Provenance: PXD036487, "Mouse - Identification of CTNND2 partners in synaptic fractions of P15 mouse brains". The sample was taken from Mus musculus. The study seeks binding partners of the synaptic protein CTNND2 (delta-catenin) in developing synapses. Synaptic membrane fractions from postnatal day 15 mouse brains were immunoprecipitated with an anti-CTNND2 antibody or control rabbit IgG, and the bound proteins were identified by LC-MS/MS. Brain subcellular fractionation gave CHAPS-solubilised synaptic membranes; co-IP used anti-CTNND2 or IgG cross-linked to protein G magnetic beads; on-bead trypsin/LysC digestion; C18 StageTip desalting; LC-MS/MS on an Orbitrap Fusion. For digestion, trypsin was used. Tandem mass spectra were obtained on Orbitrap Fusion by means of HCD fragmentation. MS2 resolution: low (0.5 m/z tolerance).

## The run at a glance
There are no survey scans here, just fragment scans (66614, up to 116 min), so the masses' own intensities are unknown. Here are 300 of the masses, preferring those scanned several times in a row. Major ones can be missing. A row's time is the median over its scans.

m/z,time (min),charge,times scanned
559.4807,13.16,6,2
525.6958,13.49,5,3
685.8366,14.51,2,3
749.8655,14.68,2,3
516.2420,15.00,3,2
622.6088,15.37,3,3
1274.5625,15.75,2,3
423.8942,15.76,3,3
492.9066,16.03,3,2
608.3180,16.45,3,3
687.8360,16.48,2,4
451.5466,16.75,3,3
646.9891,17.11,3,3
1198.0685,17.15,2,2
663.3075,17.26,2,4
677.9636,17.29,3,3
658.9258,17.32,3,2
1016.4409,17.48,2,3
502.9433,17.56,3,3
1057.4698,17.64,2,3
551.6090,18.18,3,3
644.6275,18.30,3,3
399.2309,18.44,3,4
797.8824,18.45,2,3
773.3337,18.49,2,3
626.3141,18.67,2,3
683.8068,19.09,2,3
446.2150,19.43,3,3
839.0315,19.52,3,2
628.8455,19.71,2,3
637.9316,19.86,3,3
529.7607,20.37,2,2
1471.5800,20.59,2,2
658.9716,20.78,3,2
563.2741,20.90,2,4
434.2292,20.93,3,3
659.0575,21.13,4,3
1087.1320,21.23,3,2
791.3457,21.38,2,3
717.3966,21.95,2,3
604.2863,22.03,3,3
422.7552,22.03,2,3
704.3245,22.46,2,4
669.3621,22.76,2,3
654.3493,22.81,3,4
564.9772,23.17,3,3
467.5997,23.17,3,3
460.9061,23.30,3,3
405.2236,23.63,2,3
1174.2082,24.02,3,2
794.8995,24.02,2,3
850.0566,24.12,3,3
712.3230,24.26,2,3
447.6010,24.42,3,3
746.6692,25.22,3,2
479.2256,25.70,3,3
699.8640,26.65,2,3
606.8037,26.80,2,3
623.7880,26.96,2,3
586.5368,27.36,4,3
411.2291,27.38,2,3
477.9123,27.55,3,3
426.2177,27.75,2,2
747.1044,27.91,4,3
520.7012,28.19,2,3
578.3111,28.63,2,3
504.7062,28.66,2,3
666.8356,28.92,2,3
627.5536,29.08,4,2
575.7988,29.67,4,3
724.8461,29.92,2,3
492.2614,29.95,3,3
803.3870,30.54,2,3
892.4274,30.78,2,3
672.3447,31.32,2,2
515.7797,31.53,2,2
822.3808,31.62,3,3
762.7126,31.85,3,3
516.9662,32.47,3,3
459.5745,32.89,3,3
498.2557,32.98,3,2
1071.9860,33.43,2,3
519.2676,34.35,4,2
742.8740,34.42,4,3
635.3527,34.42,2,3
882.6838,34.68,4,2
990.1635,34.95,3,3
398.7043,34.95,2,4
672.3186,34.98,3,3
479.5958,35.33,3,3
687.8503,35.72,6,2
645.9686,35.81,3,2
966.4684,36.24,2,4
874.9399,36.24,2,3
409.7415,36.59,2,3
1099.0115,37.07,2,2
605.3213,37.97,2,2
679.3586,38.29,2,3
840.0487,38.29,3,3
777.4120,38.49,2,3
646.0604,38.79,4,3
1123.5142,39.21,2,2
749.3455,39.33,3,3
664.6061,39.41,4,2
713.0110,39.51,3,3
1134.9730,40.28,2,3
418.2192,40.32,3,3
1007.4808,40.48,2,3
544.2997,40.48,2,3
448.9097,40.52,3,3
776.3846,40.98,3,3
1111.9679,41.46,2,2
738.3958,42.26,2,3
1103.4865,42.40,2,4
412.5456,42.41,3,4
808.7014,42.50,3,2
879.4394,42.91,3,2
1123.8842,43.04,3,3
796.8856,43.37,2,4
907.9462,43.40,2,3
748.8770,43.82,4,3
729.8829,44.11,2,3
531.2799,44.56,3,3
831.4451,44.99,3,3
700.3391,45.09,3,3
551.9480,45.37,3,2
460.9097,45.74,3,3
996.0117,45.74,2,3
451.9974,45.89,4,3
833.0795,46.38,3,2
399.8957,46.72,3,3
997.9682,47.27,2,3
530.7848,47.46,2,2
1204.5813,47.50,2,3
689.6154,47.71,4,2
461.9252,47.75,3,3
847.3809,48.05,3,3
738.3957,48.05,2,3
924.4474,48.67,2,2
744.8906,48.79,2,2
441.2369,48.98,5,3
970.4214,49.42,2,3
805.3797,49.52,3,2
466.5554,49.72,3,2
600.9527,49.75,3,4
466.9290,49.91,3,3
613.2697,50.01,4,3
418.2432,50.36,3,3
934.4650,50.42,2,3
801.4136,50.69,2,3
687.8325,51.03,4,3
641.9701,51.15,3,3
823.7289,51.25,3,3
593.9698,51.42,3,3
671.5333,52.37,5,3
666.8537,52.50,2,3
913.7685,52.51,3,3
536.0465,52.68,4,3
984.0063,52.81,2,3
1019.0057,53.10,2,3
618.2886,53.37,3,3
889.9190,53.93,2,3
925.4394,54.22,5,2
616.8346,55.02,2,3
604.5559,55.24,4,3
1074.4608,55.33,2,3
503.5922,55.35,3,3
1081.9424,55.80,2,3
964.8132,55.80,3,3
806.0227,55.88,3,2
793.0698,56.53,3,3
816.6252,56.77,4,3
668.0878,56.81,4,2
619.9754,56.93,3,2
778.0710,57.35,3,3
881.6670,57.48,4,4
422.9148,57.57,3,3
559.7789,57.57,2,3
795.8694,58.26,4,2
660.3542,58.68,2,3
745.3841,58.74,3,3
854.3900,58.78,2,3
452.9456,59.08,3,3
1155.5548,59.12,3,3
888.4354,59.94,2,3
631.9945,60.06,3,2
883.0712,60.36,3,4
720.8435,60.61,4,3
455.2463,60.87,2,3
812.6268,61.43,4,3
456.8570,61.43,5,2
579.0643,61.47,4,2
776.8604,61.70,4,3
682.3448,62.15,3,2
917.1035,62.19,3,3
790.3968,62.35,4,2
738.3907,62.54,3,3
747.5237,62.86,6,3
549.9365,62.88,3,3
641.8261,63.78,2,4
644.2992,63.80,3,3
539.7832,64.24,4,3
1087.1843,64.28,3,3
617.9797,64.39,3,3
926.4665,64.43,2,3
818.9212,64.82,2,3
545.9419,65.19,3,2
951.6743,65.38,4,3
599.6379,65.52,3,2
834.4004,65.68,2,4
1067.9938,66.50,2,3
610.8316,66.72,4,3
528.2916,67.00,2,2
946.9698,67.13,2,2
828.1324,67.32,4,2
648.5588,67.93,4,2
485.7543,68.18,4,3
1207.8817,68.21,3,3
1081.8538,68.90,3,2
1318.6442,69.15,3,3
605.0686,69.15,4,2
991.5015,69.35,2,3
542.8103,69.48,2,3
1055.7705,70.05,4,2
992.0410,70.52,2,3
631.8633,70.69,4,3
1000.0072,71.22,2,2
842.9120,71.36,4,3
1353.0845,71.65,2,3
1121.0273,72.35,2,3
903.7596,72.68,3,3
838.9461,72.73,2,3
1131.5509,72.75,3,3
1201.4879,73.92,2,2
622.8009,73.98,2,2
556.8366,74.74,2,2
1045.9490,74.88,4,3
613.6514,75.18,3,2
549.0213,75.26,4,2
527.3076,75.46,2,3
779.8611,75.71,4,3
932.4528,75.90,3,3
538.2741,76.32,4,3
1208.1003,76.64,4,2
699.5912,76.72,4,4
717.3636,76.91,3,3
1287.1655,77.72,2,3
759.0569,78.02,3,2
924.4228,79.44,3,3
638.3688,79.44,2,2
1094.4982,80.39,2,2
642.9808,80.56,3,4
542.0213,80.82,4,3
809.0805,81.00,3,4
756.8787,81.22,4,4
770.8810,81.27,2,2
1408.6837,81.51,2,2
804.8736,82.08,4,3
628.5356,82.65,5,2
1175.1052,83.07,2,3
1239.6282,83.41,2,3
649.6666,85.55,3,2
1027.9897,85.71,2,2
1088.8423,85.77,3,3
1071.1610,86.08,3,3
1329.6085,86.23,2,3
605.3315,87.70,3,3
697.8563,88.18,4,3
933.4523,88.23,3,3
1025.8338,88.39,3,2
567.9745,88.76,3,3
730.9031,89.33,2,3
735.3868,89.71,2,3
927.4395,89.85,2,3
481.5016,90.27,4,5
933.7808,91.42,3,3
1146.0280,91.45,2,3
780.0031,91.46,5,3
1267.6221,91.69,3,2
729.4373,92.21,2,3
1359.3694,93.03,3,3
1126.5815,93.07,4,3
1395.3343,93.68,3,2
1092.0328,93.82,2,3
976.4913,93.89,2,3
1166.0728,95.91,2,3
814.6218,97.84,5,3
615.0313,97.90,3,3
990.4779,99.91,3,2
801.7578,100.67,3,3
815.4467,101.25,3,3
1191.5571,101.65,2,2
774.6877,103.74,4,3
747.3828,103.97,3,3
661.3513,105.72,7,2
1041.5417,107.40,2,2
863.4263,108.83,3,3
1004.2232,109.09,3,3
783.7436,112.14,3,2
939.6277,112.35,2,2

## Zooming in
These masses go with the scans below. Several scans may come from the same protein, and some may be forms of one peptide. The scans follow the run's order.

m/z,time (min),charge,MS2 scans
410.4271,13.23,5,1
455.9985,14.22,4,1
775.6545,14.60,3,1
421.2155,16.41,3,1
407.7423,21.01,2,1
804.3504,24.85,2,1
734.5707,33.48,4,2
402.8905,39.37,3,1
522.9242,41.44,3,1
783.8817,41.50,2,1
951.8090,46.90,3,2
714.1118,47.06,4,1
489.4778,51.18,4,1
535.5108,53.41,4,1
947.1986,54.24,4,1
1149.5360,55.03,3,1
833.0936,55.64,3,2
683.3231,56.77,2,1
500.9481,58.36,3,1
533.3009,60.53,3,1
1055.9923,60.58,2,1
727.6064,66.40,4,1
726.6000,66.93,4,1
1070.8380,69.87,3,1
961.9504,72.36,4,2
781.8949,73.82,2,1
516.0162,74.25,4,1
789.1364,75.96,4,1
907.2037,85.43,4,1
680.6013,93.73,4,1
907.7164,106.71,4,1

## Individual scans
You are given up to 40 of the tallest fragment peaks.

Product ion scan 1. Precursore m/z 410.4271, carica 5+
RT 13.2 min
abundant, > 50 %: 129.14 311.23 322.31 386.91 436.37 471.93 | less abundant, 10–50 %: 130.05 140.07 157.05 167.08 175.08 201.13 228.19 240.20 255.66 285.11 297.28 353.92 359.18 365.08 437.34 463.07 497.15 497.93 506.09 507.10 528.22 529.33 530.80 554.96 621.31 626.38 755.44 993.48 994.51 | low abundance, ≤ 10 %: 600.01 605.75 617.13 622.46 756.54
Peak labels: 157.05: y1-H2O; 175.08: y1; 228.19: b2; 311.23: b5++; 322.31: y5++; 359.18: y3; 365.08: b3; 386.91: y6++; 436.37: y7++; 471.93: y8++; 497.15: b9++; 528.22: y9++; 621.31: b5; 622.46: b5 isotope; 626.38: y5-NH3; 755.44: y6-NH3; 756.54: y6-NH3 isotope; 993.48: b9; 994.51: b9 isotope
Match: ARHQQLSGDLAVEKRPSR
Estimated confidence: 0.99
Source protein: Microtubule-associated serine/threonine-protein kinase 1 (Mast1, Q9R1L5)

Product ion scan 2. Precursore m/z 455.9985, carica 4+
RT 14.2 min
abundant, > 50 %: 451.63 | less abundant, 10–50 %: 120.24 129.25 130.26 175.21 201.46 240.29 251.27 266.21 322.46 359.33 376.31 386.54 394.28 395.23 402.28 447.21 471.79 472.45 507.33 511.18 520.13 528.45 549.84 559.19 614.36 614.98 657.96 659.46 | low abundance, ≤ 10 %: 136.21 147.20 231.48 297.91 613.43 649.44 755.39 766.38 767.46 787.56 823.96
Against scan 1, the neutral mass is about 227.13 Da lighter. Shared peaks include that scan's y1, y3, y5++, y8++ and y9++. Shifted by that mass: that scan's b5 to 394.28 (b3 here), b9 to 766.38 (b7 here).
Peak labels: 175.21: y1; 266.21: b2; 297.91: b5++; 322.46: y5++; 359.33: y3; 376.31: b3-H2O; 394.28: b3; 451.63: precursor-H2O++++; 471.79: y8++; 507.33: b4; 528.45: y9++; 549.84: b15+++; 614.36: y11++; 657.96: y12++; 755.39: y6-NH3; 766.38: b7; 767.46: b7 isotope; 823.96: b15++
Match: HQQLSGDLAVEKRPSR
Estimated confidence: 0.99
Source protein: Microtubule-associated serine/threonine-protein kinase 1 (Mast1, Q9R1L5)

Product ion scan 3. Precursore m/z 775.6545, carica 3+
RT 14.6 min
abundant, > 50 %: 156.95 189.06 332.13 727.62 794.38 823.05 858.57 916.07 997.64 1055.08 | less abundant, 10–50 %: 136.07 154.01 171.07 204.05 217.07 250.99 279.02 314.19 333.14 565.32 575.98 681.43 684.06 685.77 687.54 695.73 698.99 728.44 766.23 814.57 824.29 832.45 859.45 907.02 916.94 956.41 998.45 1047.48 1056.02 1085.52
Peak labels: 136.07: immonium Y; 189.06: a2; 217.07: b2; 314.19: b3-H2O; 332.13: b3; 681.43: b6; 766.23: y14++; 794.38: y15++; 823.05: y16++; 858.57: y17++; 907.02: y18-H2O++; 916.07: y18++; 956.41: y9; 997.64: y19++; 1055.08: y20++; 1085.52: y10
Match: SEDYDAGGSQDDEGSHDRGISK
Estimated confidence: 0.90
Source protein: BTB/POZ domain-containing protein 8 (Btbd8, D3YUB6)

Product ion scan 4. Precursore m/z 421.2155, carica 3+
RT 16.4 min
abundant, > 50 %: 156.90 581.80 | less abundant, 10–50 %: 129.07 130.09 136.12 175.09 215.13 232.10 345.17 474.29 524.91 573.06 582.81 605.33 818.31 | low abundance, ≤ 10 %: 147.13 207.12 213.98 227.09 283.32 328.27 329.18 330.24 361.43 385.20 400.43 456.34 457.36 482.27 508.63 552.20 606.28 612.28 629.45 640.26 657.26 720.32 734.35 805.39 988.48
Peak labels: 175.09: y1; 215.13: y2-NH3; 232.10: y2; 328.27: y3-NH3; 329.18: b6++; 345.17: y3; 456.34: y4-H2O; 474.29: y4; 524.91: y9++; 581.80: y10++; 605.33: y5; 606.28: y5 isotope; 640.26: b6-NH3; 657.26: b6; 734.35: y6; 805.39: y7
Match: VNSRAEMEIGR
Estimated confidence: 0.99
Source protein: Neuronal membrane glycoprotein M6-b (Gpm6b, P35803)

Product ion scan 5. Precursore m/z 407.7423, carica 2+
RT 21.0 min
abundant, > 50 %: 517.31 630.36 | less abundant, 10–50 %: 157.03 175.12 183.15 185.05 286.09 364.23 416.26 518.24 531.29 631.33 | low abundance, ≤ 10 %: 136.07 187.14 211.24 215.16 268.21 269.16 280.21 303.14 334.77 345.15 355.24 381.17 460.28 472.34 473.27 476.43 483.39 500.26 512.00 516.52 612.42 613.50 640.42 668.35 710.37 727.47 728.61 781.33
Peak labels: 157.03: a2; 175.12: y1; 185.05: b2; 280.21: b3-H2O; 286.09: y2-NH3; 303.14: y2; 355.24: y6-H2O++; 364.23: y6++; 381.17: b4-H2O; 416.26: y3; 500.26: y4-NH3; 517.31: y4; 518.24: y4 isotope; 630.36: y5; 631.33: y5 isotope; 640.42: b6; 710.37: y6-NH3; 727.47: y6; 728.61: y6 isotope
Match: SPITIQR
Estimated confidence: 0.99
Source protein: Microtubule-associated serine/threonine-protein kinase 1 (Mast1, Q9R1L5)

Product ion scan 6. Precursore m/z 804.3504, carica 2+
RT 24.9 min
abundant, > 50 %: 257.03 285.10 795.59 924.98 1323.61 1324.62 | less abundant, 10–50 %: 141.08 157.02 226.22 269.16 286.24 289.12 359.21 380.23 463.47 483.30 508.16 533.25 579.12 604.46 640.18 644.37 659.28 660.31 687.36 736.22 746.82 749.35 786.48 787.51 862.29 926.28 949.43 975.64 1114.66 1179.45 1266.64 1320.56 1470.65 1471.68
Peak labels: 157.02: y1-H2O; 257.03: a2; 285.10: b2; 289.12: y3; 533.25: y5; 659.28: b6; 749.35: y7; 795.59: precursor-H2O++; 862.29: y8; 949.43: y9; 1179.45: y11; 1266.64: y12; 1323.61: y13; 1324.62: y13 isotope; 1470.65: y14
Match: HFGSTESITDEDGGR
Estimated confidence: 0.99
Source protein: Microtubule-associated serine/threonine-protein kinase 1 (Mast1, Q9R1L5)

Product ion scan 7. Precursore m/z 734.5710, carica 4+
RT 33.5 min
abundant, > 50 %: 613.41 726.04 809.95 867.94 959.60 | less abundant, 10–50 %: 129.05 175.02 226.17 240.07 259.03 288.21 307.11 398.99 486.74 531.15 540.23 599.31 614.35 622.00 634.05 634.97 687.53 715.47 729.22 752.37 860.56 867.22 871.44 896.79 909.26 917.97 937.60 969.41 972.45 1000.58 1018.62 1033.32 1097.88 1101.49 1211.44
Peak labels: 175.02: y1 or a2; 259.03: y4++; 288.21: y2; 307.11: y5++; 398.99: b6++; 613.41: y5; 614.35: y5 isotope; 752.37: b12++; 809.95: b13++; 867.22: b14++; 871.44: y7; 917.97: b15++; 959.60: b16-H2O++; 1000.58: y8; 1033.32: b17++; 1097.88: b18++; 1101.49: y9
Match: SDRYHHVNSYDEDDTTEEEPVEIR
Estimated confidence: 0.99
Source protein: Microtubule-associated serine/threonine-protein kinase 1 (Mast1, Q9R1L5)

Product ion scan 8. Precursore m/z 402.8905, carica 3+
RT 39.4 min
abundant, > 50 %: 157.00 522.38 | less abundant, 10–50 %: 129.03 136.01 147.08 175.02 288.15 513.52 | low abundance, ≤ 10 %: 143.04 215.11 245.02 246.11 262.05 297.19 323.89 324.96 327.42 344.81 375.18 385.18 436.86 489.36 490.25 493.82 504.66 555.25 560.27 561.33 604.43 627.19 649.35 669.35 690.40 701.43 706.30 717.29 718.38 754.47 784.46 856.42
Peak labels: 136.01: immonium Y; 157.00: y1-H2O; 175.02: y1; 262.05: y2; 375.18: y3; 489.36: y4; 493.82: y8++; 513.52: y9-H2O++ or y9-NH3++; 522.38: y9++; 717.29: y6; 856.42: y7-NH3
Match: YGLRIDNLSR
Estimated confidence: 0.99
Source protein: Phospholipase D1 (Pld1, Q9Z280)

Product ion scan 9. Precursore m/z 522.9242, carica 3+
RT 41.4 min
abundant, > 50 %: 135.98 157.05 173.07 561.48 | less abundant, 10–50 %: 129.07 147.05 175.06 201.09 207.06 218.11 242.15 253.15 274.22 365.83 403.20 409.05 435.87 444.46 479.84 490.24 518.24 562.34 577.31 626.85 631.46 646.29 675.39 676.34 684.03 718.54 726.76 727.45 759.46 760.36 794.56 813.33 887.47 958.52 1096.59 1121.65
Peak labels: 135.98: immonium Y; 157.05: y1-H2O; 173.07: a2; 175.06: y1; 201.09: b2; 274.22: y2; 403.20: y3; 444.46: y7++; 479.84: y8++; 518.24: y4; 561.48: y9++; 626.85: y10++; 646.29: y5; 684.03: y11++; 759.46: y6; 887.47: y7; 958.52: y8; 1121.65: y9
Match: AENMYAQIKDEVR
Estimated confidence: 0.99
Source protein: Microtubule-actin cross-linking factor 1, isoforms 1/2/3/4 (Macf1, Q9QXZ0)

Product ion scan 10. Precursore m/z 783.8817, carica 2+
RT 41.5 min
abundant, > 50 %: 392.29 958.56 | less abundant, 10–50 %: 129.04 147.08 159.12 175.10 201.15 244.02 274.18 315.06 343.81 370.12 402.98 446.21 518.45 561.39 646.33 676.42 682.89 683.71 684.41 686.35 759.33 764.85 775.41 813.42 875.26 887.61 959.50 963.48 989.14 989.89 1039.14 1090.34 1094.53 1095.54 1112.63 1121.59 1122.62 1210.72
The same neutral mass as scan 9, at another charge and at about the same time. Recurring here: that scan's y1, y2, y5, y6, y7, y8, y9 and y9++.
Peak labels: 175.10: y1; 201.15: b2; 274.18: y2; 315.06: b3; 446.21: b4; 561.39: y9++; 646.33: y5; 759.33: y6; 887.61: y7; 958.56: y8; 959.50: y8 isotope; 1121.59: y9
Match: AENMYAQIKDEVR
Estimated confidence: 0.99
Source protein: Microtubule-actin cross-linking factor 1, isoforms 1/2/3/4 (Macf1, Q9QXZ0)

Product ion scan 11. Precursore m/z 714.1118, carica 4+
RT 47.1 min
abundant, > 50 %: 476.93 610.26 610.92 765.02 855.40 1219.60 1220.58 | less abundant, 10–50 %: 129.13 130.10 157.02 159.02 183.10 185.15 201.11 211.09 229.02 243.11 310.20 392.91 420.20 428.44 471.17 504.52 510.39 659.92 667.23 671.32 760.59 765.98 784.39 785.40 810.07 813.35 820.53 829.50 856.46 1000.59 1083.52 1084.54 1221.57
Peak labels: 129.13: y1-H2O; 157.02: a2; 185.15: b2; 211.09: y4++; 392.91: b7++; 420.20: y4; 428.44: b8++; 476.93: b9++; 510.39: y14+++; 610.26: y11++; 659.92: y12++; 667.23: y18+++; 765.02: y14++; 784.39: b7; 785.40: b7 isotope; 820.53: y15-H2O++; 829.50: y15++; 855.40: b8; 856.46: b8 isotope; 1083.52: b10; 1084.54: b10 isotope; 1219.60: y11; 1220.58: y11 isotope
Match: LAARQEDAPMIEPLVPEETKQSSGEK
Estimated confidence: 0.90
Source protein: Band 4.1-like protein 3 (Epb41l3, Q9WV92)

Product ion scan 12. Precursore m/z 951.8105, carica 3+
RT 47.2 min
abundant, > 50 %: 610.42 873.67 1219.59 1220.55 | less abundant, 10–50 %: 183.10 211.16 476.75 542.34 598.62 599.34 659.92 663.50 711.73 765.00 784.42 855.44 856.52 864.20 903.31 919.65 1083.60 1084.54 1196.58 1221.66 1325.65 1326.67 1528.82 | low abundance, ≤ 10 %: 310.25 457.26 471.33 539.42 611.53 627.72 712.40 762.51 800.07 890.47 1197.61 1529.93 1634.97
Same neutral mass as scan 11, in a different charge state and at about the same time. The peaks in common include scan 11's b7, b8, b9++, b10, y11, y11++, y12++ and y14++.
Peak labels: 476.75: b9++; 542.34: b10++; 610.42: y11++; 659.92: y12++; 663.50: b12++; 711.73: b13++; 765.00: y14++; 784.42: b7; 855.44: b8; 856.52: b8 isotope; 890.47: y24+++; 903.31: b25+++; 1083.60: b10; 1084.54: b10 isotope; 1196.58: b11; 1197.61: b11 isotope; 1219.59: y11; 1220.55: y11 isotope; 1325.65: b12; 1326.67: b12 isotope; 1528.82: y14; 1529.93: y14 isotope; 1634.97: b15
Match: LAARQEDAPMIEPLVPEETKQSSGEK
Estimated confidence: 0.90
Source protein: Band 4.1-like protein 3 (Epb41l3, Q9WV92)

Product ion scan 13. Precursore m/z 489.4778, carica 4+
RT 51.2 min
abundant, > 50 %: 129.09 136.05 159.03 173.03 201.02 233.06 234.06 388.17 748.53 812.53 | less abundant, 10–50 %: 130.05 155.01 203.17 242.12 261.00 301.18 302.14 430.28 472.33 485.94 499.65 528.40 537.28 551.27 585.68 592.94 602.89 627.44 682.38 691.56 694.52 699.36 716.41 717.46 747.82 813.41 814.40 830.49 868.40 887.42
Peak labels: 129.09: y1-H2O; 136.05: immonium Y; 159.03: immonium W; 173.03: a2; 201.02: b2; 234.06: y2; 388.17: y4; 551.27: y5; 585.68: y14+++; 682.38: y6; 691.56: y11++; 747.82: y12++; 812.53: y13++; 868.40: y7
Match: AEMEIGRYHWMYPGSK
Estimated confidence: 0.99
Source protein: Neuronal membrane glycoprotein M6-b (Gpm6b, P35803)

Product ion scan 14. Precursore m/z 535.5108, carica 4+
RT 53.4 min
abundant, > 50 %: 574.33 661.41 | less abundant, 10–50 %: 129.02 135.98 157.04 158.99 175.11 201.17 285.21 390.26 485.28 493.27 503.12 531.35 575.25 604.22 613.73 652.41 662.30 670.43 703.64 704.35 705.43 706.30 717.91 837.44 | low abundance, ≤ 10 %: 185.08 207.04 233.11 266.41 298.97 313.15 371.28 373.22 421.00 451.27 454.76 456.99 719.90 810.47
Peak labels: 157.04: y1-H2O; 175.11: y1; 373.22: y3-NH3; 390.26: y3; 485.28: y4-H2O; 531.35: precursor-H2O++++; 574.33: y5; 575.25: y5 isotope; 604.22: b11++; 661.41: b12++; 705.43: y6; 706.30: y6 isotope; 717.91: b13++; 837.44: b7
Match: MGINFHHPGTDNIMALNTR
Estimated confidence: 0.99
Source protein: Cytoplasmic polyadenylation element-binding protein 3 (Cpeb3, Q7TN99)

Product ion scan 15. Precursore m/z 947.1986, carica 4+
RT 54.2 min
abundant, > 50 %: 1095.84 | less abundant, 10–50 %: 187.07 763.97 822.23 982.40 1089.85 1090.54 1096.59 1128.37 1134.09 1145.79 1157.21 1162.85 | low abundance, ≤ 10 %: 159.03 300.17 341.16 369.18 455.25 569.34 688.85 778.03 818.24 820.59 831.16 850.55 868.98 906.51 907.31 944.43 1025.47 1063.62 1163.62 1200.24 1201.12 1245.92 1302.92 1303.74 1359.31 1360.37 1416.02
Peak labels: 159.03: a2; 187.07: b2; 300.17: b3; 369.18: b4-H2O; 569.34: y9++; 763.97: y20+++; 820.59: y14++; 868.98: y23+++; 906.51: b17-H2O++ or y24+++; 944.43: y25+++; 982.40: y26+++; 1025.47: y27+++; 1089.85: y29-H2O+++ or y29-NH3+++; 1095.84: y29+++; 1096.59: y19++; 1162.85: y31+++; 1200.24: y32+++; 1245.92: y22++; 1302.92: y23++; 1359.31: y24++; 1416.02: y25++
Match: SVISNPNENLINSNPVHNSDSANTEQAYLSDRER at M+1
Estimated confidence: 0.80
Source protein: BTB/POZ domain-containing protein 8 (Btbd8, D3YUB6), if the peptide is right

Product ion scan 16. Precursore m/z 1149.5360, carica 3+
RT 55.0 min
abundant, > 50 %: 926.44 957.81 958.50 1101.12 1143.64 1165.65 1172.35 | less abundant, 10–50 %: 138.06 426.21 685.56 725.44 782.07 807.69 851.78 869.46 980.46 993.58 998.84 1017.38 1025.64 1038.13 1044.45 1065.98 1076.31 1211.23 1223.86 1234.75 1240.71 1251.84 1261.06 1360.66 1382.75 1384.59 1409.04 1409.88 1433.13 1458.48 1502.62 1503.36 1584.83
Peak labels: 426.21: b5-H2O; 869.46: y8; 926.44: y9; 1025.64: y10; 1044.45: y30+++; 1076.31: b20++; 1101.12: b32+++; 1143.64: precursor-H2O+++; 1261.06: b24++; 1409.04: y26++; 1433.13: b28++; 1458.48: y27++; 1502.62: y28++; 1503.36: b14
Match: SLDGASVSEN[Deamidated]HEIYMKDSVSAAEVGTGQYATTK
Estimated confidence: 0.40
Source protein: Band 4.1-like protein 3 (Epb41l3, Q9WV92), if the peptide is right

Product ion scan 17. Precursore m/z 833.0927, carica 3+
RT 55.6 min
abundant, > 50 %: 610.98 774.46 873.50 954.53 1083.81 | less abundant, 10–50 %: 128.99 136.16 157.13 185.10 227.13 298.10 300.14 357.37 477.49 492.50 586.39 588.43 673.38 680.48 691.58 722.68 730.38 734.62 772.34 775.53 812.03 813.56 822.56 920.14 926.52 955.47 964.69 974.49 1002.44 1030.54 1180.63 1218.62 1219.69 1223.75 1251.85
Peak labels: 157.13: y1-H2O; 357.37: b7++ or b3; 586.39: y5; 673.38: y6; 772.34: y14++; 774.46: y7; 775.53: y7 isotope; 873.50: y8; 926.52: a10; 954.53: b10; 955.47: b10 isotope; 1180.63: b12; 1218.62: y11; 1219.69: y11 isotope
Match: LSRPGMALGAPEVCNQVTSPQSVR
Estimated confidence: 0.90
Source protein: R3H domain-containing protein 2 (R3hdm2, Q80TM6)

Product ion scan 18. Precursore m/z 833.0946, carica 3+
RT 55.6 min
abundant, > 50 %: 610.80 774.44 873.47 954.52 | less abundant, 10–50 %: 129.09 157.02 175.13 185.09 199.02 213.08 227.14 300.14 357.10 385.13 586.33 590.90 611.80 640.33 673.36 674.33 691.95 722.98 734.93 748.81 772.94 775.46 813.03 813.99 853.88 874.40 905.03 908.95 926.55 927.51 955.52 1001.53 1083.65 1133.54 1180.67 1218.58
The same precursor as scan 17 and at about the same time. The peaks in common include that scan's b10, b12, y5, y6, y7, y8 and y11.
Peak labels: 157.02: y1-H2O; 175.13: y1; 357.10: b7++ or b3; 586.33: y5; 590.90: b12++; 640.33: b13++; 673.36: y6; 674.33: y6 isotope; 691.95: b14++; 748.81: b15++; 774.44: y7; 775.46: y7 isotope; 813.03: b16++; 853.88: b17-NH3++ or b17-H2O++; 873.47: y8; 874.40: y8 isotope; 926.55: a10; 954.52: b10; 955.52: b10 isotope; 1001.53: y9; 1180.67: b12; 1218.58: y11
Match: LSRPGMALGAPEVCNQVTSPQSVR
Estimated confidence: 0.99
Source protein: R3H domain-containing protein 2 (R3hdm2, Q80TM6)

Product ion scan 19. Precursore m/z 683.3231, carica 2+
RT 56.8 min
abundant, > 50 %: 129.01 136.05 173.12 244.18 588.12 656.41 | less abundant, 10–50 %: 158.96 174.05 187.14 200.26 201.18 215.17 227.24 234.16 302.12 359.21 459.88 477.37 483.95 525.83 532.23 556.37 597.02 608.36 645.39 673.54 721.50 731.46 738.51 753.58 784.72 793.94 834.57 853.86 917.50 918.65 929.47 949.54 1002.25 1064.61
Peak labels: 234.16: y2; 302.12: b2; 477.37: y4; 532.23: b4; 597.02: y10++; 608.36: y5; 645.39: b5; 721.50: y6; 834.57: y7; 949.54: y8; 1064.61: y9
Match: [Acetyl]-MQDDLLMDKSK
Estimated confidence: 0.99
Source protein: Cytoplasmic polyadenylation element-binding protein 3 (Cpeb3, Q7TN99)

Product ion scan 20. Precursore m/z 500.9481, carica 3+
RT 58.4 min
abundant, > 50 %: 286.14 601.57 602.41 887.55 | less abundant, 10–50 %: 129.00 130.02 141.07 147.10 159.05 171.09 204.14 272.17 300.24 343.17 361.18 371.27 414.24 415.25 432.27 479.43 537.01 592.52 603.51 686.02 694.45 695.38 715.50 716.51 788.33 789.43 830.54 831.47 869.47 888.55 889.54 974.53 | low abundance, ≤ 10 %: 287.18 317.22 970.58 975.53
Peak labels: 129.00: y1-H2O; 147.10: y1; 159.05: immonium W; 204.14: y2; 300.24: b2; 317.22: y3; 414.24: y4; 537.01: y9++; 592.52: y10-H2O++ or b9++; 601.57: y10++; 694.45: y11++
Match: IWELNRFQPIGK
Estimated confidence: 0.90
Other possibilities: EGIEALVRGCRGLK (prob. 0.05)
Different peptides fit this precursor.

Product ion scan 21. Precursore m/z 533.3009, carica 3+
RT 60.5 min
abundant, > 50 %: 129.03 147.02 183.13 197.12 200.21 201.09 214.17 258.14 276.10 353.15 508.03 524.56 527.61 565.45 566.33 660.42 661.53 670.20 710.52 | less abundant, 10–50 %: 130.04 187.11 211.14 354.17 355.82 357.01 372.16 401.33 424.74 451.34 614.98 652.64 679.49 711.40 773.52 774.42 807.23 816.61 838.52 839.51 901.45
Peak labels: 129.03: y1-H2O; 147.02: y1; 214.17: a2; 276.10: y2; 451.34: y7++ or b4-H2O; 508.03: y8++; 527.61: precursor-H2O+++; 565.45: y9++; 614.98: y10++; 660.42: y5; 773.52: y6; 901.45: y7
Match: QLQVDLQILRDEK
Estimated confidence: 0.99
Source protein: Microtubule-actin cross-linking factor 1, isoforms 1/2/3/4 (Macf1, Q9QXZ0)

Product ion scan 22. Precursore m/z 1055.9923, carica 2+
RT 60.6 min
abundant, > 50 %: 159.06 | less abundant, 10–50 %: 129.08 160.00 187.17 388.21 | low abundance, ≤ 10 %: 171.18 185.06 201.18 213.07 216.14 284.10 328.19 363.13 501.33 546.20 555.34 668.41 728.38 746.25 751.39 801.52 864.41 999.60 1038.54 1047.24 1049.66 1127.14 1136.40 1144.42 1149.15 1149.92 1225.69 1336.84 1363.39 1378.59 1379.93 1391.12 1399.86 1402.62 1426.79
Peak labels: 129.08: y1-H2O; 216.14: a2; 363.13: y3; 546.20: b5; 751.39: y6; 864.41: y7; 1047.24: precursor-H2O++; 1336.84: y11
Match: [Acetyl]-SNSNTTQETLEIMKESEK
Estimated confidence: 0.90
Source protein: R3H domain-containing protein 2 (R3hdm2, Q80TM6)

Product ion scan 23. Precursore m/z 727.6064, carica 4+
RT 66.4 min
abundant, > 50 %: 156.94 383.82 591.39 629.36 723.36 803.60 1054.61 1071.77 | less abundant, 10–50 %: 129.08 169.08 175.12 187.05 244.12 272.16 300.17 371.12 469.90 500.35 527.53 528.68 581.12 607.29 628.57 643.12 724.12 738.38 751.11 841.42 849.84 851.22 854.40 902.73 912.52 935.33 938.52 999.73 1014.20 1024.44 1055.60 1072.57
Peak labels: 129.08: a1; 175.12: y1; 383.82: y6++; 469.90: y8++; 500.35: y4; 629.36: y5; 723.36: precursor-H2O++++; 803.60: b21+++; 841.42: b22+++ or y14-H2O++; 938.52: y8; 1014.20: b18++; 1024.44: b9; 1071.77: b19++
Match: RFMGNSSEDALDRELTFGDHELVIR
Estimated confidence: 0.90
Source protein: Sodium/hydrogen exchanger 6 (Slc9a6, A1L3P4)

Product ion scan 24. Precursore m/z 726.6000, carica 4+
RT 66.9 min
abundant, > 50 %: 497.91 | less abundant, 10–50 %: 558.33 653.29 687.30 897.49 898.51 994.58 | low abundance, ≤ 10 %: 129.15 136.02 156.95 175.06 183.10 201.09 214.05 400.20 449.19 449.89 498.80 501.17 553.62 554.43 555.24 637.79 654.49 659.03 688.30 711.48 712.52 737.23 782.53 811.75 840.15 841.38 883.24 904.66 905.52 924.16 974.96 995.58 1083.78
Peak labels: 156.95: y1-H2O; 175.06: y1; 400.20: b3; 449.19: y9++; 497.91: y10++; 501.17: y5; 554.43: b10++; 558.33: y6; 687.30: y7; 688.30: y7 isotope; 782.53: y8-H2O; 811.75: b15++; 883.24: b8; 897.49: y9; 898.51: y9 isotope; 904.66: b17++ or b27-H2O+++; 994.58: y10; 995.58: y10 isotope
Match: DFHGELALHSLAESDGETPPIEGPGATR
Estimated confidence: 0.90
Source protein: Microtubule-associated serine/threonine-protein kinase 1 (Mast1, Q9R1L5)

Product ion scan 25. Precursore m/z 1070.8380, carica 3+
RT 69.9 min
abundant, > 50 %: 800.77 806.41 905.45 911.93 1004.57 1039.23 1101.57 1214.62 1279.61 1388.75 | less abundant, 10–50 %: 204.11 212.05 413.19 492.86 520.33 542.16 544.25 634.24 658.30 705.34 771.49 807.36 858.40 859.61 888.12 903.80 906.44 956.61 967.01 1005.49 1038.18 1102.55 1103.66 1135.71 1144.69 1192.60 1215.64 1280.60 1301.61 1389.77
Peak labels: 520.33: y5; 634.24: y6; 658.30: b6; 705.34: y7; 771.49: b7; 800.77: b16++; 806.41: y8; 807.36: y8 isotope; 858.40: b8; 905.45: y9; 906.44: y9 isotope; 911.93: y18++; 1004.57: y10; 1005.49: y10 isotope; 1101.57: b11; 1102.55: b11 isotope; 1135.71: y11; 1144.69: b23-H2O++; 1192.60: y12; 1214.62: b12; 1215.64: b12 isotope; 1279.61: y13; 1280.60: y13 isotope; 1301.61: b13; 1388.75: b14; 1389.77: b14 isotope
Match: RGSDELLSGSVLSSPNSNMSGMVVTANGNDSK
Estimated confidence: 0.99
Source protein: Polypyrimidine tract-binding protein 2 (Ptbp2, Q91Z31)

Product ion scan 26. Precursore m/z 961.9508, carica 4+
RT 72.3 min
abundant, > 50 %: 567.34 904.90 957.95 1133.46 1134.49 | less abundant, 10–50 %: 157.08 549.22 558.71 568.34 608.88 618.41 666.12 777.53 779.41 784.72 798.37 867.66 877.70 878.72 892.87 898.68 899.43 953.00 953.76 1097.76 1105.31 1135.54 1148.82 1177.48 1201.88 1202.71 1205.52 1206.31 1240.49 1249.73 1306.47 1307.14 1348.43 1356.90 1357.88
Peak labels: 157.08: y1-H2O; 549.22: y5; 567.34: y10++; 779.41: y7; 904.90: b25+++; 1105.31: b19++; 1133.46: y10; 1134.49: y10 isotope; 1148.82: b20++; 1201.88: y33+++; 1205.52: b22++ or b33+++; 1240.49: b11; 1306.47: b24++; 1348.43: y12; 1356.90: b25++
Match: QLGLTRDPFPDVVRLEEQDSGGSNTPEQDDTSEGR
Estimated confidence: 0.90
Source protein: Microtubule-associated serine/threonine-protein kinase 1 (Mast1, Q9R1L5)

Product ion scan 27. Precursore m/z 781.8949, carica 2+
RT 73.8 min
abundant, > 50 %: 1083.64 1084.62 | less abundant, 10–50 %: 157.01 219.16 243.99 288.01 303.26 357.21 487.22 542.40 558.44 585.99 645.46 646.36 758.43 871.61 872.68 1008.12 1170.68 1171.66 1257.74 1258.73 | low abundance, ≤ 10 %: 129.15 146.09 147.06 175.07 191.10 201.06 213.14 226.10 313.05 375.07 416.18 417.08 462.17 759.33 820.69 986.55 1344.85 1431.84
Peak labels: 175.07: y1; 191.10: a2; 201.06: b2-H2O; 219.16: b2; 288.01: b3-H2O; 303.26: y3; 375.07: b4-H2O; 416.18: y4; 462.17: b5-H2O; 487.22: y5; 542.40: y11++; 558.44: y6; 585.99: y12++; 645.46: y7; 646.36: y7 isotope; 758.43: y8; 759.33: y8 isotope; 871.61: y9; 986.55: y10; 1083.64: y11; 1084.62: y11 isotope; 1170.68: y12; 1171.66: y12 isotope; 1257.74: y13; 1344.85: y14; 1431.84: y15
Match: MSSSSPDLLSAALGAR
Estimated confidence: 0.99
Source protein: Mitogen-activated protein kinase kinase kinase 12 (Map3k12, Q60700)

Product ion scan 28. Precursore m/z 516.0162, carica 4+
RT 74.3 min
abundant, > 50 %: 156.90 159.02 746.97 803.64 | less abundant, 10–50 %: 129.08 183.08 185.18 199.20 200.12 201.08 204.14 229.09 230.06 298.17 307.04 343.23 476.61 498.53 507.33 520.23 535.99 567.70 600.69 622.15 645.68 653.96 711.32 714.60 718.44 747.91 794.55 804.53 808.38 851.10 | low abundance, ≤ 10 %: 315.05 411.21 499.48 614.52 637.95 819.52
Peak labels: 129.08: y1-H2O; 159.02: immonium W; 204.14: y2; 229.09: b2; 307.04: y3; 315.05: a3; 343.23: b3; 498.53: y13+++; 507.33: y5; 622.15: y6; 653.96: y11++; 718.44: y12++; 746.97: y13++; 794.55: y14-H2O++; 803.64: y14++; 808.38: y7; 819.52: b14-H2O++; 851.10: y15-H2O++
Match: LDNLLGEVRDKWDTVCGK
Estimated confidence: 0.99
Source protein: Microtubule-actin cross-linking factor 1, isoforms 1/2/3/4 (Macf1, Q9QXZ0)

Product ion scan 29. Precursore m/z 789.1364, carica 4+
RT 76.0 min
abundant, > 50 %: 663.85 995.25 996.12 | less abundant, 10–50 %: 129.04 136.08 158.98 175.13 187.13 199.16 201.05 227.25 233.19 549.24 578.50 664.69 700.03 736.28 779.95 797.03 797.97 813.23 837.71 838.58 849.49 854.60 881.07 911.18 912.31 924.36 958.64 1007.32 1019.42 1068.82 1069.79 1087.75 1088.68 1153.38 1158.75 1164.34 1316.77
Peak labels: 175.13: y1; 549.24: y5; 663.85: y18+++; 736.28: b7; 797.03: y14++; 849.49: b8; 854.60: y15++; 911.18: y16++; 995.25: y18++ or y9; 1164.34: b11
Match: AAHDLLDIEGEPALDCRPIQETTDSISSR at M+1
Estimated confidence: 0.90
Source protein: Microtubule-actin cross-linking factor 1, isoforms 1/2/3/4 (Macf1, Q9QXZ0)

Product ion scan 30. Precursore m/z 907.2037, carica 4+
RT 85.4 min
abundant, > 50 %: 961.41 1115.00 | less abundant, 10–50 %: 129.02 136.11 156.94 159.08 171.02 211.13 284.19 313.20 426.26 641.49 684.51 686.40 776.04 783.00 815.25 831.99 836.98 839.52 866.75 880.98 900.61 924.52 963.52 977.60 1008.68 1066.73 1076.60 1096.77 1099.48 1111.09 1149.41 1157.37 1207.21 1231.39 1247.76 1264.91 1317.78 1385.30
Peak labels: 129.02: y1-H2O; 171.02: b2; 284.19: b3; 641.49: y5; 684.51: y12++; 839.52: b8-NH3; 1207.21: y21++; 1264.91: y22++; 1385.30: y24++
Match: GIIPTNLFLQDEDEDEDELAGKSPEDLPLRQK at M+1
Estimated confidence: 0.90
Source protein: Wolframin (Wfs1, P56695)

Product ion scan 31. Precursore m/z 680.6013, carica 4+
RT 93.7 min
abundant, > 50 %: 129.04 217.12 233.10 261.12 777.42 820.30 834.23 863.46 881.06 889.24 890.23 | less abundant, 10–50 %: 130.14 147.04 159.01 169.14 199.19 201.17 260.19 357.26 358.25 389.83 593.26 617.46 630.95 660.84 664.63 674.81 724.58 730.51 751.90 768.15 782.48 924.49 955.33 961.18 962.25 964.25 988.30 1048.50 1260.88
Peak labels: 147.04: y1; 159.01: immonium W; 233.10: a2; 260.19: y2; 261.12: b2; 617.46: y5; 630.95: y10++; 730.51: b13++; 751.90: y12++; 988.30: y17++ or b17++; 1260.88: y10
Match: MEEVQKEASSVLQWLESKEEVLK
Estimated confidence: 0.90
Source protein: Microtubule-actin cross-linking factor 1, isoforms 1/2/3/4 (Macf1, Q9QXZ0)

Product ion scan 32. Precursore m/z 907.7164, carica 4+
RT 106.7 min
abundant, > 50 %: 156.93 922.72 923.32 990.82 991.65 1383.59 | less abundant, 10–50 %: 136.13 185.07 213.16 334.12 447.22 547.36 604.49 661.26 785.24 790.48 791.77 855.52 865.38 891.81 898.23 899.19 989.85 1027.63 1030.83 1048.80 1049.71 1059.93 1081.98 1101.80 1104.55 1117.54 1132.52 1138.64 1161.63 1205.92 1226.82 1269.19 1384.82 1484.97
Peak labels: 136.13: immonium Y; 185.07: a2; 213.16: b2; 604.49: y6; 661.26: y17+++; 790.48: y7; 922.72: y24+++; 989.85: y26+++; 990.82: y17++; 1027.63: b10-H2O or y27+++; 1048.80: y18++; 1081.98: y28+++; 1138.64: y30+++; 1226.82: y21++; 1383.59: y24++
Match: LVLGYLSDPSEDLQDPVSDKFFKEIWVSTAAR at M+2
Estimated confidence: 0.90
Source protein: Phospholipase D1 (Pld1, Q9Z280)

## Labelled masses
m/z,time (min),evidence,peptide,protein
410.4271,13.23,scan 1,ARHQQLSGDLAVEKRPSR,Mast1
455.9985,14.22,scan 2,HQQLSGDLAVEKRPSR,Mast1
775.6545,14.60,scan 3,SEDYDAGGSQDDEGSHDRGISK,Btbd8
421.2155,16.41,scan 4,VNSRAEMEIGR,Gpm6b
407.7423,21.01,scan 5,SPITIQR,Mast1
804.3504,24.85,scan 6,HFGSTESITDEDGGR,Mast1
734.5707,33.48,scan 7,SDRYHHVNSYDEDDTTEEEPVEIR,Mast1
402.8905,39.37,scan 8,YGLRIDNLSR,Pld1
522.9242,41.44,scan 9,AENMYAQIKDEVR,Macf1
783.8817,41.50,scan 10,AENMYAQIKDEVR,Macf1
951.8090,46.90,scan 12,LAARQEDAPMIEPLVPEETKQSSGEK,Epb41l3
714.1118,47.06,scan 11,LAARQEDAPMIEPLVPEETKQSSGEK,Epb41l3
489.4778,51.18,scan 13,AEMEIGRYHWMYPGSK,Gpm6b
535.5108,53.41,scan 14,MGINFHHPGTDNIMALNTR,Cpeb3
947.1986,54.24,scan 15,SVISNPNENLINSNPVHNSDSANTEQAYLSDRER at M+1 (uncertain),"Btbd8, if the peptide is right"
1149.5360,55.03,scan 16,SLDGASVSEN[Deamidated]HEIYMKDSVSAAEVGTGQYATTK (only a guess),"Epb41l3, if the peptide is right"
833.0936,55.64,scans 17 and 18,LSRPGMALGAPEVCNQVTSPQSVR,R3hdm2
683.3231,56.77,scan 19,[Acetyl]-MQDDLLMDKSK,Cpeb3
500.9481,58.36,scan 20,IWELNRFQPIGK,-
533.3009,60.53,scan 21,QLQVDLQILRDEK,Macf1
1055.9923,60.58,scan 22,[Acetyl]-SNSNTTQETLEIMKESEK,R3hdm2
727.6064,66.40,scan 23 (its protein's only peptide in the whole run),RFMGNSSEDALDRELTFGDHELVIR,Slc9a6 (rests on one peptide)
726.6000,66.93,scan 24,DFHGELALHSLAESDGETPPIEGPGATR,Mast1
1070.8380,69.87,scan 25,RGSDELLSGSVLSSPNSNMSGMVVTANGNDSK,Ptbp2
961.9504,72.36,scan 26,QLGLTRDPFPDVVRLEEQDSGGSNTPEQDDTSEGR,Mast1
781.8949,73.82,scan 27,MSSSSPDLLSAALGAR,Map3k12
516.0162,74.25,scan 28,LDNLLGEVRDKWDTVCGK,Macf1
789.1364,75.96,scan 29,AAHDLLDIEGEPALDCRPIQETTDSISSR at M+1,Macf1
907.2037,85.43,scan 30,GIIPTNLFLQDEDEDEDELAGKSPEDLPLRQK at M+1,Wfs1
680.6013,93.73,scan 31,MEEVQKEASSVLQWLESKEEVLK,Macf1
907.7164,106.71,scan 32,LVLGYLSDPSEDLQDPVSDKFFKEIWVSTAAR at M+2,Pld1

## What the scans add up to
- Scans 1, 2, 5, 6, 7, 24 and 26: 7 peptides of Microtubule-associated serine/threonine-protein kinase 1 (Mast1, Q9R1L5). These scans cover residues 136-150, 327-361, 681-704, 889-906, 968-974 and 1299-1326 of its 1570 residues.
- Scans 4 and 13: 2 peptides of Neuronal membrane glycoprotein M6-b (Gpm6b, P35803). These scans cover residues 21-40 of its 328 residues.
- Scans 8 and 32: 2 peptides of Phospholipase D1 (Pld1, Q9Z280). These scans cover residues 295-304 and 962-993 of its 1074 residues.
- Scans 9, 10, 21, 28, 29 and 31: 5 peptides of Microtubule-actin cross-linking factor 1, isoforms 1/2/3/4 (Macf1, Q9QXZ0). These scans cover residues 486-498, 4026-4054, 4429-4451, 5824-5836 and 6587-6604 of its 7354 residues.
- Scans 14 and 19: 2 peptides of Cytoplasmic polyadenylation element-binding protein 3 (Cpeb3, Q7TN99). These scans cover residues 1-11 and 392-410 of its 716 residues.
- Scans 17, 18 and 22: 2 peptides of R3H domain-containing protein 2 (R3hdm2, Q80TM6). These scans cover residues 2-19 and 405-428 of its 1044 residues.